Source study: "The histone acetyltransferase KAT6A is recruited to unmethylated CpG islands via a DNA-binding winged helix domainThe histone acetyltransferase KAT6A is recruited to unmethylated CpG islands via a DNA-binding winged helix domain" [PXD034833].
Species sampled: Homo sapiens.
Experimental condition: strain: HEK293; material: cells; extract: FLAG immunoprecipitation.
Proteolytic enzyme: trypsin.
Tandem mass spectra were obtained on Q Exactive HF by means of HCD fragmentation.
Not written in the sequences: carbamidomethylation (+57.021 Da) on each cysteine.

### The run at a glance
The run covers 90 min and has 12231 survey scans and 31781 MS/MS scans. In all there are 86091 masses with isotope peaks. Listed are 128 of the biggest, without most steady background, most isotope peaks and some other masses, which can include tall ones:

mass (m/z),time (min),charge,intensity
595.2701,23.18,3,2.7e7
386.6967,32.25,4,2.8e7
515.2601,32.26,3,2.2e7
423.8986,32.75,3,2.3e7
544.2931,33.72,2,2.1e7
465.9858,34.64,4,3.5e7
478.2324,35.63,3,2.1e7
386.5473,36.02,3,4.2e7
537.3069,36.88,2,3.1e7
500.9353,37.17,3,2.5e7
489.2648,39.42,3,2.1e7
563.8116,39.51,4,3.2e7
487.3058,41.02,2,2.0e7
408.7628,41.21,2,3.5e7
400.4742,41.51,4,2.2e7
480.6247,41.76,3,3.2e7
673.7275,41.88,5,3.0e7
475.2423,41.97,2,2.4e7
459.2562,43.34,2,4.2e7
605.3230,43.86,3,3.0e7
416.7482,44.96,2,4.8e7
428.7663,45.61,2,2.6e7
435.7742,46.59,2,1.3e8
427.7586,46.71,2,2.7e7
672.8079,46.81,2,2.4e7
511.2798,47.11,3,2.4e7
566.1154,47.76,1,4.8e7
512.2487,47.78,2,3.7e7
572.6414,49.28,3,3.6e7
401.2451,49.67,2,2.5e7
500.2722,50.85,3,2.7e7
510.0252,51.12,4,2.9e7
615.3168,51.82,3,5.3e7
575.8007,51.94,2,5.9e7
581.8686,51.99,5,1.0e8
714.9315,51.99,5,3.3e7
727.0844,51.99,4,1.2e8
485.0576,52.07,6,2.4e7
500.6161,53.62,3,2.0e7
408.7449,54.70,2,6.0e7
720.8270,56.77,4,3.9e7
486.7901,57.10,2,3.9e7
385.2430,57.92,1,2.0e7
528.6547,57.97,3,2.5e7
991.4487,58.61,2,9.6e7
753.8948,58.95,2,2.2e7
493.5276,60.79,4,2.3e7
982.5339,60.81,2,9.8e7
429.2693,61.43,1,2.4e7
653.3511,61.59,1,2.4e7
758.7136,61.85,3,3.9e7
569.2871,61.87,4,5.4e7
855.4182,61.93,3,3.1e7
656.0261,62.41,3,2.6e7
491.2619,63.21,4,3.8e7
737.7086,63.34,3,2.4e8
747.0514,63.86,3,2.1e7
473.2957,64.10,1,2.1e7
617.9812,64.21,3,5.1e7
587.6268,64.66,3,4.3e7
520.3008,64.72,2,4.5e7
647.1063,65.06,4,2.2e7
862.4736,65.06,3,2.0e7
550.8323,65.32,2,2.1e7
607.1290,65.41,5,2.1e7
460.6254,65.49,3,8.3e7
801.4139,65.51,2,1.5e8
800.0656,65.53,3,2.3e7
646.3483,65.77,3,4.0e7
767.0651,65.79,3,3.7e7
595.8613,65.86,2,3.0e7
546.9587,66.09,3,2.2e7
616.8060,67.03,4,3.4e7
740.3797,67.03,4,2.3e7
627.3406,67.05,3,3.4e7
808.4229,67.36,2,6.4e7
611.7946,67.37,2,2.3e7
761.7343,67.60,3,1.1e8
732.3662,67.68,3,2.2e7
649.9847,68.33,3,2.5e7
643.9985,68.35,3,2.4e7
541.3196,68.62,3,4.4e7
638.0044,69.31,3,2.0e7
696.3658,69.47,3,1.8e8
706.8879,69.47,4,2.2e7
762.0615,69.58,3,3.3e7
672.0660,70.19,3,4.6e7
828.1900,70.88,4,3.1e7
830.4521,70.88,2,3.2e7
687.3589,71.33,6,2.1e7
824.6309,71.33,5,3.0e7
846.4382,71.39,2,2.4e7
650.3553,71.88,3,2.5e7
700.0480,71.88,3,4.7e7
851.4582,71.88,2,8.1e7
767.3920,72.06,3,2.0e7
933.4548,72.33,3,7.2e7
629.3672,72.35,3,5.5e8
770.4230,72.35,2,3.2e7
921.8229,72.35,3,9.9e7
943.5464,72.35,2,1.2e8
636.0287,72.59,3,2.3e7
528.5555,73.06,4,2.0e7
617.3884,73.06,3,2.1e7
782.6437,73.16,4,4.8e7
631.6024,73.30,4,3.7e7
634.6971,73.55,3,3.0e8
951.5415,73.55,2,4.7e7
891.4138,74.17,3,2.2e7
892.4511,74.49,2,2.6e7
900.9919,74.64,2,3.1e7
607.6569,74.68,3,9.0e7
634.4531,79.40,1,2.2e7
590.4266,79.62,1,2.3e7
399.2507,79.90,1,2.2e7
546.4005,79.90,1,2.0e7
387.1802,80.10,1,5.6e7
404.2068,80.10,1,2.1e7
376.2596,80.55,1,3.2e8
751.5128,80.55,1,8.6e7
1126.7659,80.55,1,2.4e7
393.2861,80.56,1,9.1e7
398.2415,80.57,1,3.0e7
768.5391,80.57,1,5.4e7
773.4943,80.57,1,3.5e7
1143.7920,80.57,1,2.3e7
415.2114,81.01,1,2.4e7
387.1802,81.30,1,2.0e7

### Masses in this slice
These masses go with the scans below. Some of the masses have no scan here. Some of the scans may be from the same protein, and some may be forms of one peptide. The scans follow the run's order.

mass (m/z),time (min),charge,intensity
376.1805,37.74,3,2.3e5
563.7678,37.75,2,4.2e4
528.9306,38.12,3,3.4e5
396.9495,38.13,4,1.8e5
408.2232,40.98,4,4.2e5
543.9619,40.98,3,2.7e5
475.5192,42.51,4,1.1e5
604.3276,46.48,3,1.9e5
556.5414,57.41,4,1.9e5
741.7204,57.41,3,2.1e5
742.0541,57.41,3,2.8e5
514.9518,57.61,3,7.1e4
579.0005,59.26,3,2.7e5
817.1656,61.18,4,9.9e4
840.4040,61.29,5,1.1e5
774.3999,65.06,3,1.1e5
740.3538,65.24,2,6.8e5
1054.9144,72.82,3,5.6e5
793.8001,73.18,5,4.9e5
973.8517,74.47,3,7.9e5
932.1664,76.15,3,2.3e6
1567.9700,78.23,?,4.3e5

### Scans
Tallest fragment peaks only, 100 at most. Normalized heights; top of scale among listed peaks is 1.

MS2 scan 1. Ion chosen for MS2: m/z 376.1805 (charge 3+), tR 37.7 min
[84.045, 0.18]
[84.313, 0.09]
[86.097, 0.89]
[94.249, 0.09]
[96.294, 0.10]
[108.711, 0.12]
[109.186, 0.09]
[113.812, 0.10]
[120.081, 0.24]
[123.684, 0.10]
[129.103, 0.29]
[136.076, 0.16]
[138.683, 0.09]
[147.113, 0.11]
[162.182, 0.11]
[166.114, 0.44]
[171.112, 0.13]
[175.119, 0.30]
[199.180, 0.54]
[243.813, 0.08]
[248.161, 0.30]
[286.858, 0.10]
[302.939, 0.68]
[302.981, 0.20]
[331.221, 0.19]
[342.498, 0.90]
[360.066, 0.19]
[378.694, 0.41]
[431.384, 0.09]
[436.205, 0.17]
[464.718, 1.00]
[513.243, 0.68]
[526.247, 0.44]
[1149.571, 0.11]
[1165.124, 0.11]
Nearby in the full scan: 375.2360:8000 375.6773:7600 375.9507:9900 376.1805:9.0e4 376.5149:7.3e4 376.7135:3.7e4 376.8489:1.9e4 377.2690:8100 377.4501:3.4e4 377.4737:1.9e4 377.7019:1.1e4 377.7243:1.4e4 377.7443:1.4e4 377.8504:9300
Sequence: TPGDFYDRR, probability 99%
From: Girdin (CCDC88A, Q3V6T2)
Explained peaks: y7++ at 464.72, y8+++ at 342.50, y8++ at 513.24, y2++ at 166.11, y5++ at 378.69, y1 at 175.12, F immonium at 120.08, y2 at 331.22, y6++ at 436.21, Y immonium at 136.08, a2 at 171.11

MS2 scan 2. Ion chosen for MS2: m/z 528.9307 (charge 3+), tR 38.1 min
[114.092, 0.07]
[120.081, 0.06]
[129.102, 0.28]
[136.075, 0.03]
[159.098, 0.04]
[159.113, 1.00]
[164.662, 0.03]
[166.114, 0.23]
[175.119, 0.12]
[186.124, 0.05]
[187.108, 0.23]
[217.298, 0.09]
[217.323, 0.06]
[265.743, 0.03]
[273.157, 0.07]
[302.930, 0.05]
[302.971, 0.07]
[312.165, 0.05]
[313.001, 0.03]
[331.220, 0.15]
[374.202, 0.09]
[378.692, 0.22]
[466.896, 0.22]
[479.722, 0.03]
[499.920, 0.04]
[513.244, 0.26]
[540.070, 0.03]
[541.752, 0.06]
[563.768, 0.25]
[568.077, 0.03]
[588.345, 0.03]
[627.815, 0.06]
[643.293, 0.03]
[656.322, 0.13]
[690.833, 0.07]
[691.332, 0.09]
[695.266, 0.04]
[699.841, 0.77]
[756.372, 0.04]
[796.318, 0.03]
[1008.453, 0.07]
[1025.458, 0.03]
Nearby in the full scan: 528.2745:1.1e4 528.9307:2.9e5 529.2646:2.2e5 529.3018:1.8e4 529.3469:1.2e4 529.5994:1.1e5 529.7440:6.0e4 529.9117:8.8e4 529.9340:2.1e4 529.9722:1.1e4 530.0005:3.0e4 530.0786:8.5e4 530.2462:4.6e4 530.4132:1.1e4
Against scan 1, the neutral mass is about 458.25 Da heavier. Shared peaks include scan 1's y1, y2, y2++, y5++ and y8++.
Sequence: SVSGKTPGDFYDRR, probability 99%
From: Girdin (CCDC88A, Q3V6T2)
Explained peaks: a2 at 159.11, y12++ at 699.84, y8++ at 513.24, y9++ at 563.77, b2 at 187.11, y2++ at 166.11, y5++ at 378.69, y12+++ at 466.90, y2 at 331.22, y11++ at 656.32, y1 at 175.12, internal-SGKT at 374.20, y12-NH3++ at 691.33, y12-H2O++ at 690.83, y8-NH3 at 1008.45, internal-SGK at 273.16, y10++ at 627.82, F immonium at 120.08, internal-GK at 186.12, y5 at 756.37, y13+++ at 499.92, internal-PGDFYD at 695.27, Y immonium at 136.08

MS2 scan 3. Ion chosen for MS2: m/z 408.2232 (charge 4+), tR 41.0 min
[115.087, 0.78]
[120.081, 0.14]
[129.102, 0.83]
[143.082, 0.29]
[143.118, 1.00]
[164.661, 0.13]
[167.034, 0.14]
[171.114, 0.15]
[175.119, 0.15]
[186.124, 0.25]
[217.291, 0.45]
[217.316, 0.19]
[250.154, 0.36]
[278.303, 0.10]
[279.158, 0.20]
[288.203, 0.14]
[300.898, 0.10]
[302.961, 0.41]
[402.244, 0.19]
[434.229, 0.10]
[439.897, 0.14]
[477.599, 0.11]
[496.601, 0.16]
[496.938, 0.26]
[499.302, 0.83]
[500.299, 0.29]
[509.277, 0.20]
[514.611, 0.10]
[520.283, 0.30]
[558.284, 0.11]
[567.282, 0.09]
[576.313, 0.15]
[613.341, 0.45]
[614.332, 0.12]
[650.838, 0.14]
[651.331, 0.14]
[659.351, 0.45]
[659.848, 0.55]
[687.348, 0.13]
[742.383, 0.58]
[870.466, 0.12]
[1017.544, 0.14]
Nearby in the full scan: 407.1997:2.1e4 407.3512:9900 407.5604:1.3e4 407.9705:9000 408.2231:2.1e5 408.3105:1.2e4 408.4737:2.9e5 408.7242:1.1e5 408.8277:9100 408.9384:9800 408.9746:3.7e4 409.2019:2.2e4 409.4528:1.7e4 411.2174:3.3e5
Sequence: AAGIGKDFKENPNLR, probability 99%
From: Serine/threonine-protein kinase PRP4 homolog (PRP4K, Q13523)
Explained peaks: internal-GI-CO at 143.12, y4 at 499.30, a2 at 115.09, y6 at 742.38, y11++ isotope at 659.85, y11++ at 659.35, b7 at 613.34, y4++ at 250.15, y14+++ at 520.28, b2 at 143.08, y13+++ isotope at 496.94, internal-GK at 186.12, b10++ at 509.28, y3 at 402.24, y13+++ at 496.60, internal-GI at 171.11, y1 at 175.12, y2 at 288.20, y11-NH3++ at 650.84, F immonium at 120.08, b10 at 1017.54, y11+++ at 439.90, y7 at 870.47, y12+++ at 477.60, y9-NH3++ at 558.28

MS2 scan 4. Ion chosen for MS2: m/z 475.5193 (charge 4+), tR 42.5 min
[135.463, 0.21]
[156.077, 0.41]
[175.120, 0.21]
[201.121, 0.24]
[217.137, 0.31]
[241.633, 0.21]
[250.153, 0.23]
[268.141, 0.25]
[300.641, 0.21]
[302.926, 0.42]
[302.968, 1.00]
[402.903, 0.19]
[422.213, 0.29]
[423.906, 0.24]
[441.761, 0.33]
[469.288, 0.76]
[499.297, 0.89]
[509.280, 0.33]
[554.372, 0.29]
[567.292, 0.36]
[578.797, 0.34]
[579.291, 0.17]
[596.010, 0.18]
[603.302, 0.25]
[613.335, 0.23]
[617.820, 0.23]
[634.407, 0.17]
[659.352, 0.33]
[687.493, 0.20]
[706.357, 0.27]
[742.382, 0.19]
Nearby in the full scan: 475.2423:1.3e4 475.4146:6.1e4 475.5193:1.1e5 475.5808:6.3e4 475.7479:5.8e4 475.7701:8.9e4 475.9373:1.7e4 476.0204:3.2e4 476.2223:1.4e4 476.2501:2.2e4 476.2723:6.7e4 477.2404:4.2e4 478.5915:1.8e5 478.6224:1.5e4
Compared with scan 3, the neutral mass is about 269.18 Da heavier. Recurring here: scan 3's y1, y4, y4++, y6 and y11++.
Sequence: LRAAGIGKDFKENPNLR, probability 90%
From: Serine/threonine-protein kinase PRP4 homolog (PRP4K, Q13523)
Explained peaks: y4 at 499.30, b5 at 469.29, y8++ at 509.28, b9++ at 441.76, y11++ at 659.35, y4++ at 250.15, y5 at 613.34, y1 at 175.12, y6 at 742.38

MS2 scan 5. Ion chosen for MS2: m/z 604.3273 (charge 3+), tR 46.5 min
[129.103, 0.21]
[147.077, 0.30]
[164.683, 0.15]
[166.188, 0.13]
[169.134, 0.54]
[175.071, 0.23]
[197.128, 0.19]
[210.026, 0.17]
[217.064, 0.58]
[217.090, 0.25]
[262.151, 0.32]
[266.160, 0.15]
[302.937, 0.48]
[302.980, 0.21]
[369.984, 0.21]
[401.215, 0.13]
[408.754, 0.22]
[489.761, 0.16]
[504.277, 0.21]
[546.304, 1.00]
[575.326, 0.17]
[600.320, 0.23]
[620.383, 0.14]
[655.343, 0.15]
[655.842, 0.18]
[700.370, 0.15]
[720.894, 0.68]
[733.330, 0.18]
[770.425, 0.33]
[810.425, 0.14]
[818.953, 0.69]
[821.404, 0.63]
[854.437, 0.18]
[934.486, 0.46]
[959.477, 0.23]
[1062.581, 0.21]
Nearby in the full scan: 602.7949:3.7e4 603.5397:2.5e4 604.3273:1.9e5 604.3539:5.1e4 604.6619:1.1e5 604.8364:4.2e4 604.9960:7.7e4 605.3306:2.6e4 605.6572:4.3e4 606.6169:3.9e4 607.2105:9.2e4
Sequence: SSPVLQHKISETLESR, probability 99%
From: Girdin (CCDC88A, Q3V6T2)
Explained peaks: y14+++ at 546.30, y14++ at 818.95, y12++ at 720.89, y7 at 821.40, internal-PV-CO at 169.13, y8 at 934.49, y13++ at 770.43, y2 at 262.15, a2 at 147.08, y10++ at 600.32, b2 at 175.07, y9 at 1062.58, y4 at 504.28, internal-PV at 197.13, y11-NH3++ at 655.84, internal-PVLQH at 575.33, internal-HK at 266.16, y11-H2O++ at 655.34, b15-NH3++ at 810.43

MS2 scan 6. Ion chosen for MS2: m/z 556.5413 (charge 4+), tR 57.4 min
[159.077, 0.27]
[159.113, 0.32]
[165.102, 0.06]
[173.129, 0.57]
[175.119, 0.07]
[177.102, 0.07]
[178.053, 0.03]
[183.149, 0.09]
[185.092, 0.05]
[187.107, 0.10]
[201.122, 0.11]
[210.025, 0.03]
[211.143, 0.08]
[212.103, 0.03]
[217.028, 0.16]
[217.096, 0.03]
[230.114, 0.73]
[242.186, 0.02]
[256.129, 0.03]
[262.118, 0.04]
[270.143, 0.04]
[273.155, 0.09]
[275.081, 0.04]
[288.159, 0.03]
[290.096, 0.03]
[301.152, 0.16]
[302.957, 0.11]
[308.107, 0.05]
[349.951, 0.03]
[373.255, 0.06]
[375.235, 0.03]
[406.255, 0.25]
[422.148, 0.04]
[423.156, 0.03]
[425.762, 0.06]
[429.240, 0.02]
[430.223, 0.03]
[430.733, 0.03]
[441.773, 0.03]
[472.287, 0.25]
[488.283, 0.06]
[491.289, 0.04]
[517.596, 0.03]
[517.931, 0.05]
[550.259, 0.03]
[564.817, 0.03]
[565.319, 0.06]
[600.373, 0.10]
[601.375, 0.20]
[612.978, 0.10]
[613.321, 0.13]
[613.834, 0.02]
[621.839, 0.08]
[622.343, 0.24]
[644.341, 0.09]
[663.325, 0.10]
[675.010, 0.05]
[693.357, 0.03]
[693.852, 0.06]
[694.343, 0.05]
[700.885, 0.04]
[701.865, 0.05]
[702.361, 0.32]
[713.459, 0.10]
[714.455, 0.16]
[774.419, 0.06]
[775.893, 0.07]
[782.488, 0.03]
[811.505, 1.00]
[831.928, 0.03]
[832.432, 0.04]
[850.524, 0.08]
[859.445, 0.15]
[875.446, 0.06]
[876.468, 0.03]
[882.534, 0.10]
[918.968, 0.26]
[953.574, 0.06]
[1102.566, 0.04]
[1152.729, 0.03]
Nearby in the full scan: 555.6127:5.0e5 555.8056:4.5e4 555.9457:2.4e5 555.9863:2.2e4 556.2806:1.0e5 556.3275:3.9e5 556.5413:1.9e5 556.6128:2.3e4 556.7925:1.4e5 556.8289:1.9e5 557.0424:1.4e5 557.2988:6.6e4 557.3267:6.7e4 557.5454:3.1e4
Sequence: SLSVSSDFLGKDKPVSCGLAR, probability 99%
From: Girdin (CCDC88A, Q3V6T2)
Explained peaks: a2 at 173.13, y17++ at 918.97, y8 at 859.45, b2 at 201.12, y17+++ at 612.98, y6 at 663.33, y12++ at 644.34, y1 at 175.12, y14++ at 774.42, y16++ at 875.45, y19+++ at 675.01, y13++ at 700.89, y15++ isotope at 832.43, y10 at 1102.57, b3-H2O at 270.14, internal-SSD at 290.10, b3 at 288.16, y15++ at 831.93, y8++ at 430.22
Probably mixed in: TGAAPIIDVVR, 2+, precursor 556.33. Ions: b2 at 159.08, b3 at 230.11, b4 at 301.15, y3 at 373.26, y4 at 488.28, y7 at 811.51, y8 at 882.53, y9 at 953.57

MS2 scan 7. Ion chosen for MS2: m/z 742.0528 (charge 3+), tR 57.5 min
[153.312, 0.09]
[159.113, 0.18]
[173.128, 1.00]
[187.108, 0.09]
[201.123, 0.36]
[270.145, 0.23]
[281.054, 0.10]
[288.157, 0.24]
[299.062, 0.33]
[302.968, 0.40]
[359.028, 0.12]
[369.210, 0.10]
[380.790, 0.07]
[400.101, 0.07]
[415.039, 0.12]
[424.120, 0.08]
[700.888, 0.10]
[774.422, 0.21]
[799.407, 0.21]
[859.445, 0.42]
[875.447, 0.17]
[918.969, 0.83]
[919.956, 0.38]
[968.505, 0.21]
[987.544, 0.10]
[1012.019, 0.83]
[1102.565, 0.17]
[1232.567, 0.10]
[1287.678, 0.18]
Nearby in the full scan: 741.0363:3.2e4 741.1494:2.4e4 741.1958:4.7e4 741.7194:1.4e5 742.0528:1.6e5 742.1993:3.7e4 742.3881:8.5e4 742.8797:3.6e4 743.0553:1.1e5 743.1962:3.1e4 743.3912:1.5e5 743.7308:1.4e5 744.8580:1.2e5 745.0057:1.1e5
Sequence: SLSVSSDFLGKDKPVSCGLAR as its M+1 isotope, probability 99%
From: Girdin (CCDC88A, Q3V6T2)
Explained peaks: a2 at 173.13, y17++ at 918.97, y19++ at 1012.02, y8 at 859.45, b2 at 201.12, b3 at 288.16, b3-H2O at 270.15, y18++ at 968.51, y14++ at 774.42, internal-SV-CO at 159.11, y12 at 1287.68, y10 at 1102.57, y16++ at 875.45, y9 at 987.54, b4-H2O at 369.21, y13++ at 700.89, internal-SV at 187.11

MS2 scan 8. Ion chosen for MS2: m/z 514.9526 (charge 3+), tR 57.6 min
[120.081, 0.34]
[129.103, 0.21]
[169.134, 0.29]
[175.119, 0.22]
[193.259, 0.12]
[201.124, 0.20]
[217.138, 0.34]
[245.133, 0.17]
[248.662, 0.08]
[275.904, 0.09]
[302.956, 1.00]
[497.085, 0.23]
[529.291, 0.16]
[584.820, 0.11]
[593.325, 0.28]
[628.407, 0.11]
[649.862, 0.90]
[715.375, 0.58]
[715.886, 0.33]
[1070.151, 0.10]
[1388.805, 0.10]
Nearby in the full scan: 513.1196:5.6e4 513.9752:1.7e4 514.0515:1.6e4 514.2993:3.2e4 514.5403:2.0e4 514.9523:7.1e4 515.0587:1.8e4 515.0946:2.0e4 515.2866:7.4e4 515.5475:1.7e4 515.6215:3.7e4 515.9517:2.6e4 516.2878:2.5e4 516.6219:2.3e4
Sequence: IMLQNLQERLER, probability 90%
From: MAP7 domain-containing protein 3 (MAP7D3, Q8IWC1)
Explained peaks: y10++ at 649.86, y11++ at 715.38, a2 at 217.14, y9++ at 593.33, y1 at 175.12, b2 at 245.13, y8++ at 529.29

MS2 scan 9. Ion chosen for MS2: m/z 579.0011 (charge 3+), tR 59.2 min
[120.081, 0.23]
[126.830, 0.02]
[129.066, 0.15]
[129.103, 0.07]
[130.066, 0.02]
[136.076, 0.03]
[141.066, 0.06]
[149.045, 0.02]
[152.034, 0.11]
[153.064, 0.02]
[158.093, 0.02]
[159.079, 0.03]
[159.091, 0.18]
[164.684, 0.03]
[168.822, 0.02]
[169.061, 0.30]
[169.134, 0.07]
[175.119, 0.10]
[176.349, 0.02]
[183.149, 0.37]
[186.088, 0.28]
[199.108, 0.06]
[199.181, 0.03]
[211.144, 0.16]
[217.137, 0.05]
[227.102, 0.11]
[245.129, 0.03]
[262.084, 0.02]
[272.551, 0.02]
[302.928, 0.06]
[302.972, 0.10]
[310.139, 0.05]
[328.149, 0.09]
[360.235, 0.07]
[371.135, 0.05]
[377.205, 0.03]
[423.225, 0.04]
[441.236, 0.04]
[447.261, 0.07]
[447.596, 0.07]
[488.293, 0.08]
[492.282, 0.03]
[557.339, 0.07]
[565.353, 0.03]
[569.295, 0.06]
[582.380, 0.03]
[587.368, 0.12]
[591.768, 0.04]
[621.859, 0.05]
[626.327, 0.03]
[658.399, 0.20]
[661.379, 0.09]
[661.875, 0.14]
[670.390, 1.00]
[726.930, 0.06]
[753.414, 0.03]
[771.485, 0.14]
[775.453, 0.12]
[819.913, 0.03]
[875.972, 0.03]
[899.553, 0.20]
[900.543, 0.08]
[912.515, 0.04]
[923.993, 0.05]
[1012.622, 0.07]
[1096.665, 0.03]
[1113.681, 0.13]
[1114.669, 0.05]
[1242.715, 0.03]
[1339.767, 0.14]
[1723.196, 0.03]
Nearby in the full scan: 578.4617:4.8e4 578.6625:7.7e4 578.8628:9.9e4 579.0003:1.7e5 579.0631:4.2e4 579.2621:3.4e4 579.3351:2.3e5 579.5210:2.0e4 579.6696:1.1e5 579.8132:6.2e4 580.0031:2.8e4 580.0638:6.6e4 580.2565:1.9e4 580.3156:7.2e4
Sequence: GQPLPETLQLAVQGKR, probability 99%
From: SWI/SNF-related matrix-associated actin-dependent regulator of chromatin subfamily A member 2 (SMARCA2, P51531)
Explained peaks: y12++ at 670.39, internal-PL-CO at 183.15, b2-NH3 at 169.06, b2 at 186.09, y6 at 658.40, y8 at 899.55, internal-PL at 211.14, y7 at 771.49, y12-NH3++ at 661.88, y12 at 1339.77, y10 at 1113.68, y14++ at 775.45, y5 at 587.37, internal-PE at 227.10, y1 at 175.12, y12-H2O++ at 661.38, internal-PET at 328.15, y4 at 488.29, y10++ at 557.34, y3 at 360.24, y9 at 1012.62, internal-PE-CO at 199.11, internal-PETLQ at 569.30, y13++ at 726.93, internal-PET-H2O at 310.14, y11++ at 621.86, internal-LPET at 441.24, y11 at 1242.72, a2 at 158.09

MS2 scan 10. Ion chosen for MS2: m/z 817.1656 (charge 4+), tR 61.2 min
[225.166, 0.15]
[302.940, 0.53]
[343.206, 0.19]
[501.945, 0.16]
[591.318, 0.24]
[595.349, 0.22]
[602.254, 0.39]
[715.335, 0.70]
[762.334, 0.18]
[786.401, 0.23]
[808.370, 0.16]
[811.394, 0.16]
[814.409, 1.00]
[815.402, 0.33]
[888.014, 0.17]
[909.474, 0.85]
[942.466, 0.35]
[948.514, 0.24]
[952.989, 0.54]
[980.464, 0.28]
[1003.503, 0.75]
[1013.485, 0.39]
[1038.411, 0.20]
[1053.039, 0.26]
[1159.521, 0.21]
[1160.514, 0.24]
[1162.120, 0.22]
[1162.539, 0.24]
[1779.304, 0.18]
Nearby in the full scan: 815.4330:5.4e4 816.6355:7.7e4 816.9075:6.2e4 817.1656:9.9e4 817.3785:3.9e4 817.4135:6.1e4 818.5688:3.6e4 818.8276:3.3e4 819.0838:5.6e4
Sequence: RQDSDLVQCGVTSPSSAEATGKLAVDTFPAR as its M+2 isotope, probability 90%
From: Chromobox protein homolog 8 (CBX8, Q9HC52)
Explained peaks: b7 at 814.41, y18++ at 909.47, y20++ at 1003.50, b6 at 715.34, y19++ at 952.99, b5 at 602.25, b8 at 942.47, y21++ at 1053.04, y5 at 591.32, b10 at 1159.52, y3 at 343.21

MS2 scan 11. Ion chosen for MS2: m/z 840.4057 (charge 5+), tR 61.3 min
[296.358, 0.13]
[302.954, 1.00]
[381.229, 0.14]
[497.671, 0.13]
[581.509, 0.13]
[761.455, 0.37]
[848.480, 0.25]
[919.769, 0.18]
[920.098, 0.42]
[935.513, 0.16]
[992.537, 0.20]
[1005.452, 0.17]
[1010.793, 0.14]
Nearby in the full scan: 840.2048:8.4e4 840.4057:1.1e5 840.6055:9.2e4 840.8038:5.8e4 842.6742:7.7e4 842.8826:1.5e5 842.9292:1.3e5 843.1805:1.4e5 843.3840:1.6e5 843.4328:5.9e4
Sequence: AGAVNNQSRPQSHSSGEFSLLHDHEAWSSSGSSPIQYLK as its M+2 isotope, probability 55%; else anything else, probability 45%
From: Girdin (CCDC88A, Q3V6T2), if the peptide is right
Explained peaks: y6 at 761.46, y7 at 848.48, y9 at 992.54, y8 at 935.51, y6++ at 381.23, b28+++ at 1010.79

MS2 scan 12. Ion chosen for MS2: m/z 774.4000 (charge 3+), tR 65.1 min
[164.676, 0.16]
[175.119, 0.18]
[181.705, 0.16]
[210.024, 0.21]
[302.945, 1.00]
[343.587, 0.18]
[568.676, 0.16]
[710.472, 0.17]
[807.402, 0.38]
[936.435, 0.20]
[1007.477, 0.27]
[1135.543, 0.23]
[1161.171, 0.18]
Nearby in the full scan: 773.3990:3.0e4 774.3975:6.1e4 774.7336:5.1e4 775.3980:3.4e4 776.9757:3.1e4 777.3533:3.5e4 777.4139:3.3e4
Sequence: LLEKLLTSQCGAAEEEFVQR, probability 90%
From: Small ribosomal subunit protein uS9m (MRPS9, P82933)
Explained peaks: y6 at 807.40, y8 at 1007.48, y10 at 1135.54, y7 at 936.44, y1 at 175.12, b6 at 710.47

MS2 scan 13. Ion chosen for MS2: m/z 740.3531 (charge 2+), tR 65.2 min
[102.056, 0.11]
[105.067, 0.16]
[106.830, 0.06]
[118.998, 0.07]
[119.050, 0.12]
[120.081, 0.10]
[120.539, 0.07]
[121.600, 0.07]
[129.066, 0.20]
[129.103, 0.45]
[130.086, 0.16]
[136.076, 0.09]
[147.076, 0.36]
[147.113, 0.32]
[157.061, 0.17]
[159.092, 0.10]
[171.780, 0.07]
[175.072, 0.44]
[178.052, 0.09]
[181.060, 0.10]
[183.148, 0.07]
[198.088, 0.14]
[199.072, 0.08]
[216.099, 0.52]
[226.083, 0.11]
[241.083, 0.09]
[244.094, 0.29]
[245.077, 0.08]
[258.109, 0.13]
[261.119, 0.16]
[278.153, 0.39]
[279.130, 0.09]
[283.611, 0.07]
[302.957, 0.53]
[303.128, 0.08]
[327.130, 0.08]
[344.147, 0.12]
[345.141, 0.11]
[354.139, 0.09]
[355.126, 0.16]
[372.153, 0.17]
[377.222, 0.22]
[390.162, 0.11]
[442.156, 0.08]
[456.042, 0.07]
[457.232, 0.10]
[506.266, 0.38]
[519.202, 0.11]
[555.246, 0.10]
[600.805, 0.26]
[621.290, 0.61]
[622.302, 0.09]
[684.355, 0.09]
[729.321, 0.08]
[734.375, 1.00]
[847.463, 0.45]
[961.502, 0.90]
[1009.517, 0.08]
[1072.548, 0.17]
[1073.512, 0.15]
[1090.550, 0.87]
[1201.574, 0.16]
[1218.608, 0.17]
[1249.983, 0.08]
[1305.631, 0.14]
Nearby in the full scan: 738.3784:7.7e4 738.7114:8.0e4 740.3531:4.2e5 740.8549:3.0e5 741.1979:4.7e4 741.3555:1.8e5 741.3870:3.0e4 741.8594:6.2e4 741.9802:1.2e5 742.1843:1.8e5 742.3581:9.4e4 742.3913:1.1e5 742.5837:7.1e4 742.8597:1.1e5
Sequence: SSSQENLLDEVMK, probability 99%
From: Girdin (CCDC88A, Q3V6T2)
Explained peaks: y6 at 734.38, y8 at 961.50, y9 at 1090.55, y5 at 621.29, internal-SQ at 216.10, y7 at 847.46, y1-H2O at 129.10, b2 at 175.07, y2 at 278.15, y4 at 506.27, a2 at 147.08, y1 at 147.11, b3-H2O at 244.09, y10-H2O++ at 600.81, y3 at 377.22, y10 at 1218.61, b2-H2O at 157.06, b4-H2O at 372.15, y10-NH3 at 1201.57, y1-NH3 at 130.09, y9-NH3 at 1073.51, y11 at 1305.63, internal-SQ-H2O at 198.09, internal-QE at 258.11, internal-DEV at 344.15, b4 at 390.16, b5 at 519.20, internal-SQE at 345.14, E immonium at 102.06, internal-LDEV at 457.23, internal-SQE-H2O at 327.13, internal-SSQ at 303.13, internal-DE at 245.08

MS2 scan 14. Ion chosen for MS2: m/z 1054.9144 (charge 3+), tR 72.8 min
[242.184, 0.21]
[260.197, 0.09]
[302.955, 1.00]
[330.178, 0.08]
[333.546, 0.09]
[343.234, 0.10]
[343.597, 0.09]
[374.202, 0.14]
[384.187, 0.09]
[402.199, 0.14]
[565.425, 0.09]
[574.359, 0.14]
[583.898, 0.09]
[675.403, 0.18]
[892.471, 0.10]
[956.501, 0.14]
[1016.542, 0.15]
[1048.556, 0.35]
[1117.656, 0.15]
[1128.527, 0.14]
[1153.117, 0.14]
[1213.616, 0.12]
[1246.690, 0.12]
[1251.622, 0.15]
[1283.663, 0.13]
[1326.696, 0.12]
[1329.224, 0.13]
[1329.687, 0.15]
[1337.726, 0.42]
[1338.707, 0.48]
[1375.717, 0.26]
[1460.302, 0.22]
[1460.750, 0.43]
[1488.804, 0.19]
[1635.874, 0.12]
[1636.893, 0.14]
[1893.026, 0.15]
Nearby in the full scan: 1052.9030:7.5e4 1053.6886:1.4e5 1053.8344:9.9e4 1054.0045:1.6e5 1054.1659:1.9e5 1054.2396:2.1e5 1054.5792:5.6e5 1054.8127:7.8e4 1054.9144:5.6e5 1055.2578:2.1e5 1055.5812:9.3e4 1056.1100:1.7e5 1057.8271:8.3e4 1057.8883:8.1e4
Sequence: IKTGSPGSEVVTLQQFLEESNKLTSVQIK as its M+2 isotope, probability 90%
From: Girdin (CCDC88A, Q3V6T2)
Explained peaks: b25++ at 1337.73, precursor-NH3+++ at 1048.56, y12 at 1375.72, b2 at 242.18, y13 at 1488.80, y6 at 675.40, y28+++ at 1016.54, y10 at 1117.66, y5 at 574.36, internal-KTGS at 374.20, b10 at 956.50, y24-NH3++ at 1329.22, y14 at 1635.87, y11 at 1246.69, b3 at 343.23, y2 at 260.20, internal-SNK at 330.18

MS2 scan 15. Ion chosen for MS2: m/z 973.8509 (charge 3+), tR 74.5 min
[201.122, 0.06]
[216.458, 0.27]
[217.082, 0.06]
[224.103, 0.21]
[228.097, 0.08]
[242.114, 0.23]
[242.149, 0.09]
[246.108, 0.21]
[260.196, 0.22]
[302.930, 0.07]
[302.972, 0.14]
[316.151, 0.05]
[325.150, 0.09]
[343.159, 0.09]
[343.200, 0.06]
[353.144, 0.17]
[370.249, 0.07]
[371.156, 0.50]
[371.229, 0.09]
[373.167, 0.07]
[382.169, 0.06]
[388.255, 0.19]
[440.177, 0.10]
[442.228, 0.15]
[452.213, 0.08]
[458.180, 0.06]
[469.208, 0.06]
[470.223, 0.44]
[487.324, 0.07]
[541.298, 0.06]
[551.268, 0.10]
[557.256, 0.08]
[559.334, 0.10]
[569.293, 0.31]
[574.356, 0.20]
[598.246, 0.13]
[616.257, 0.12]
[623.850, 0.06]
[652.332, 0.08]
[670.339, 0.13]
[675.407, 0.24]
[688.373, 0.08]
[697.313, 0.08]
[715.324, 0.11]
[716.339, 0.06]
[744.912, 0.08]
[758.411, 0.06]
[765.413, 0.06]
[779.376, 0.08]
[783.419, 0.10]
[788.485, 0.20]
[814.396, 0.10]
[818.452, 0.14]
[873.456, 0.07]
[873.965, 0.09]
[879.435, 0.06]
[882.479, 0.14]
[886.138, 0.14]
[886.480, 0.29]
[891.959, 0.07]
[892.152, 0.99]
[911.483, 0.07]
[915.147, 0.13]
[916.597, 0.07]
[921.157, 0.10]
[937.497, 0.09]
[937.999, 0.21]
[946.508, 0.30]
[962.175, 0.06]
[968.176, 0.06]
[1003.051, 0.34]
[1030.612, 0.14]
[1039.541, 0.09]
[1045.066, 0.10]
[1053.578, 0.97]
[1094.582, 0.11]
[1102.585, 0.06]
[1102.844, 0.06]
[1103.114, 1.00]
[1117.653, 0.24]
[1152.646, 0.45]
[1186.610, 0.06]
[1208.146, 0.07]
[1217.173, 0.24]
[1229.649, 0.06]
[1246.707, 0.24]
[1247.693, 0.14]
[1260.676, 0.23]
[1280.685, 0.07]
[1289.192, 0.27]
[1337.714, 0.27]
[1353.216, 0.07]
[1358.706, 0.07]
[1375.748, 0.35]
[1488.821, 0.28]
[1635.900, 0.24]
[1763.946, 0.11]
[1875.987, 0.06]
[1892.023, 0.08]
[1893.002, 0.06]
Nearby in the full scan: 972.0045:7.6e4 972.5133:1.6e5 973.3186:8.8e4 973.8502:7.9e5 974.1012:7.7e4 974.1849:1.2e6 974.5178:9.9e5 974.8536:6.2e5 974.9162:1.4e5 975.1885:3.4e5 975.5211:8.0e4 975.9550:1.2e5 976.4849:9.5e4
Sequence: TGSPGSEVVTLQQFLEESNKLTSVQIK, probability 99%
From: Girdin (CCDC88A, Q3V6T2)
Explained peaks: y19++ at 1103.11, y24+++ at 892.15, y18++ at 1053.58, internal-PGSE at 371.16, y20++ at 1152.65, internal-PGSEV at 470.22, y12 at 1375.75, y17++ at 1003.05, internal-PGSEVV at 569.29, y16++ at 946.51, y13 at 1488.82, y23++ at 1289.19, y24++ at 1337.71, y6 at 675.41, y14 at 1635.90, y10 at 1117.65, y11 at 1246.71, y21++ at 1217.17, y22++ at 1260.68, internal-GSP at 242.11, y2 at 260.20, y16-NH3++ at 938.00, b3 at 246.11, internal-GSP-H2O at 224.10, y7 at 788.49, y5 at 574.36, y3 at 388.26, y15++ at 882.48, y9 at 1030.61, y14++ at 818.45, b7-H2O at 598.25, b7 at 616.26, y15 at 1763.95, b8 at 715.32, y19-NH3++ at 1094.58, y10++ at 559.33, y18-NH3++ at 1045.07, y25+++ at 921.16, b9 at 814.40, internal-LQ at 242.15, y3-NH3 at 371.23, b4-H2O at 325.15, y16-H2O++ at 937.50, b4 at 343.16, y15-NH3++ at 873.97, y16 at 1892.02, b8-H2O at 697.31, y12++ at 688.37, y13++ at 744.91, b3-H2O at 228.10, y8 at 916.60, y4 at 487.32, y23-NH3++ at 1280.69, y21-H2O++ at 1208.15, y12-NH3 at 1358.71, b6-H2O at 469.21, y11++ at 623.85, internal-VT at 201.12, precursor-NH3+++ at 968.18, internal-TLQ at 343.20, b5-H2O at 382.17, internal-SE at 217.08, internal-SEV at 316.15

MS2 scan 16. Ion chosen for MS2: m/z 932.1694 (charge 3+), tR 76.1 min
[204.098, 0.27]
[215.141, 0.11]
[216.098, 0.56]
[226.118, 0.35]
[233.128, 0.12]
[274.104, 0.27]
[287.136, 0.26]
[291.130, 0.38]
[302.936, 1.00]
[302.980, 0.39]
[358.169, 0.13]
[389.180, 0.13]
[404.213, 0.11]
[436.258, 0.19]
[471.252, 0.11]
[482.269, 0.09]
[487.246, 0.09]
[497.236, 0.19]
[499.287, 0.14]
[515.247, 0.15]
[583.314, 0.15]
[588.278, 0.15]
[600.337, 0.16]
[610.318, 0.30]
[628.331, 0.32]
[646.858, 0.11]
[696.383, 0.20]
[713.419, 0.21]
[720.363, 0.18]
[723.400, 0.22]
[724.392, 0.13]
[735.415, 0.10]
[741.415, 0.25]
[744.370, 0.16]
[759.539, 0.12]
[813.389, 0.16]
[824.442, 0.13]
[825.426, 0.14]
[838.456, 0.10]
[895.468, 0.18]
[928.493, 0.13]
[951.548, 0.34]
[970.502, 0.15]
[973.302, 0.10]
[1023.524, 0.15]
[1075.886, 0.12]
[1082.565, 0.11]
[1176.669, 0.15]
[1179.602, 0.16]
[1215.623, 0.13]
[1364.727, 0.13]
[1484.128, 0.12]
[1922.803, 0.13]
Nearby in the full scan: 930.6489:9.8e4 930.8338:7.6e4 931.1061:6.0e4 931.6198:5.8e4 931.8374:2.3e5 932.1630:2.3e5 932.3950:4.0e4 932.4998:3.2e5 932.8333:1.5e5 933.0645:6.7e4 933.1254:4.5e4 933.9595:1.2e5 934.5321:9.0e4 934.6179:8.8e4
Sequence: none found

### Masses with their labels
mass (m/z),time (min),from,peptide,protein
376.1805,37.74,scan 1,TPGDFYDRR,CCDC88A
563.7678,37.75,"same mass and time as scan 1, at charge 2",TPGDFYDRR,CCDC88A
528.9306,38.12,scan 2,SVSGKTPGDFYDRR,CCDC88A
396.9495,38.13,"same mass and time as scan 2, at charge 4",SVSGKTPGDFYDRR,CCDC88A
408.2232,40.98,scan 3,AAGIGKDFKENPNLR,PRP4K
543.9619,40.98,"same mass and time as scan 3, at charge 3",AAGIGKDFKENPNLR,PRP4K
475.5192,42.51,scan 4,LRAAGIGKDFKENPNLR,PRP4K
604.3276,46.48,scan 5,SSPVLQHKISETLESR,CCDC88A
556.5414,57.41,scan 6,SLSVSSDFLGKDKPVSCGLAR,CCDC88A
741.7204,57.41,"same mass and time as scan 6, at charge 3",SLSVSSDFLGKDKPVSCGLAR,CCDC88A
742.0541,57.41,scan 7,SLSVSSDFLGKDKPVSCGLAR as its M+1 isotope,CCDC88A
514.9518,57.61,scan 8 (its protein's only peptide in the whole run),IMLQNLQERLER,MAP7D3 (rests on one peptide)
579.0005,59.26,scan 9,GQPLPETLQLAVQGKR,SMARCA2
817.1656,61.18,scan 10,RQDSDLVQCGVTSPSSAEATGKLAVDTFPAR as its M+2 isotope,CBX8
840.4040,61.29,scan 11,AGAVNNQSRPQSHSSGEFSLLHDHEAWSSSGSSPIQYLK as its M+2 isotope (uncertain),"CCDC88A, if the peptide is right"
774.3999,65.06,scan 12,LLEKLLTSQCGAAEEEFVQR,MRPS9
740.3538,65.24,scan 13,SSSQENLLDEVMK,CCDC88A
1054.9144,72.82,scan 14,IKTGSPGSEVVTLQQFLEESNKLTSVQIK as its M+2 isotope,CCDC88A
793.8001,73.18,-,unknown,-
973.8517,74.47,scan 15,TGSPGSEVVTLQQFLEESNKLTSVQIK,CCDC88A
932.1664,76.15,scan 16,unknown,-
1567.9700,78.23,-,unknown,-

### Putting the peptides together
- Scans 1, 2, 5, 6, 7, 13, 14 and 15: 7 peptides of Girdin (CCDC88A, Q3V6T2). These scans cover residues 1652-1667 and 1671-1747 of its 1871 residues. Scan 11 may belong here too.
- Scans 3 and 4: 2 peptides of Serine/threonine-protein kinase PRP4 homolog (PRP4K, Q13523). These scans cover residues 649-665 of its 1007 residues.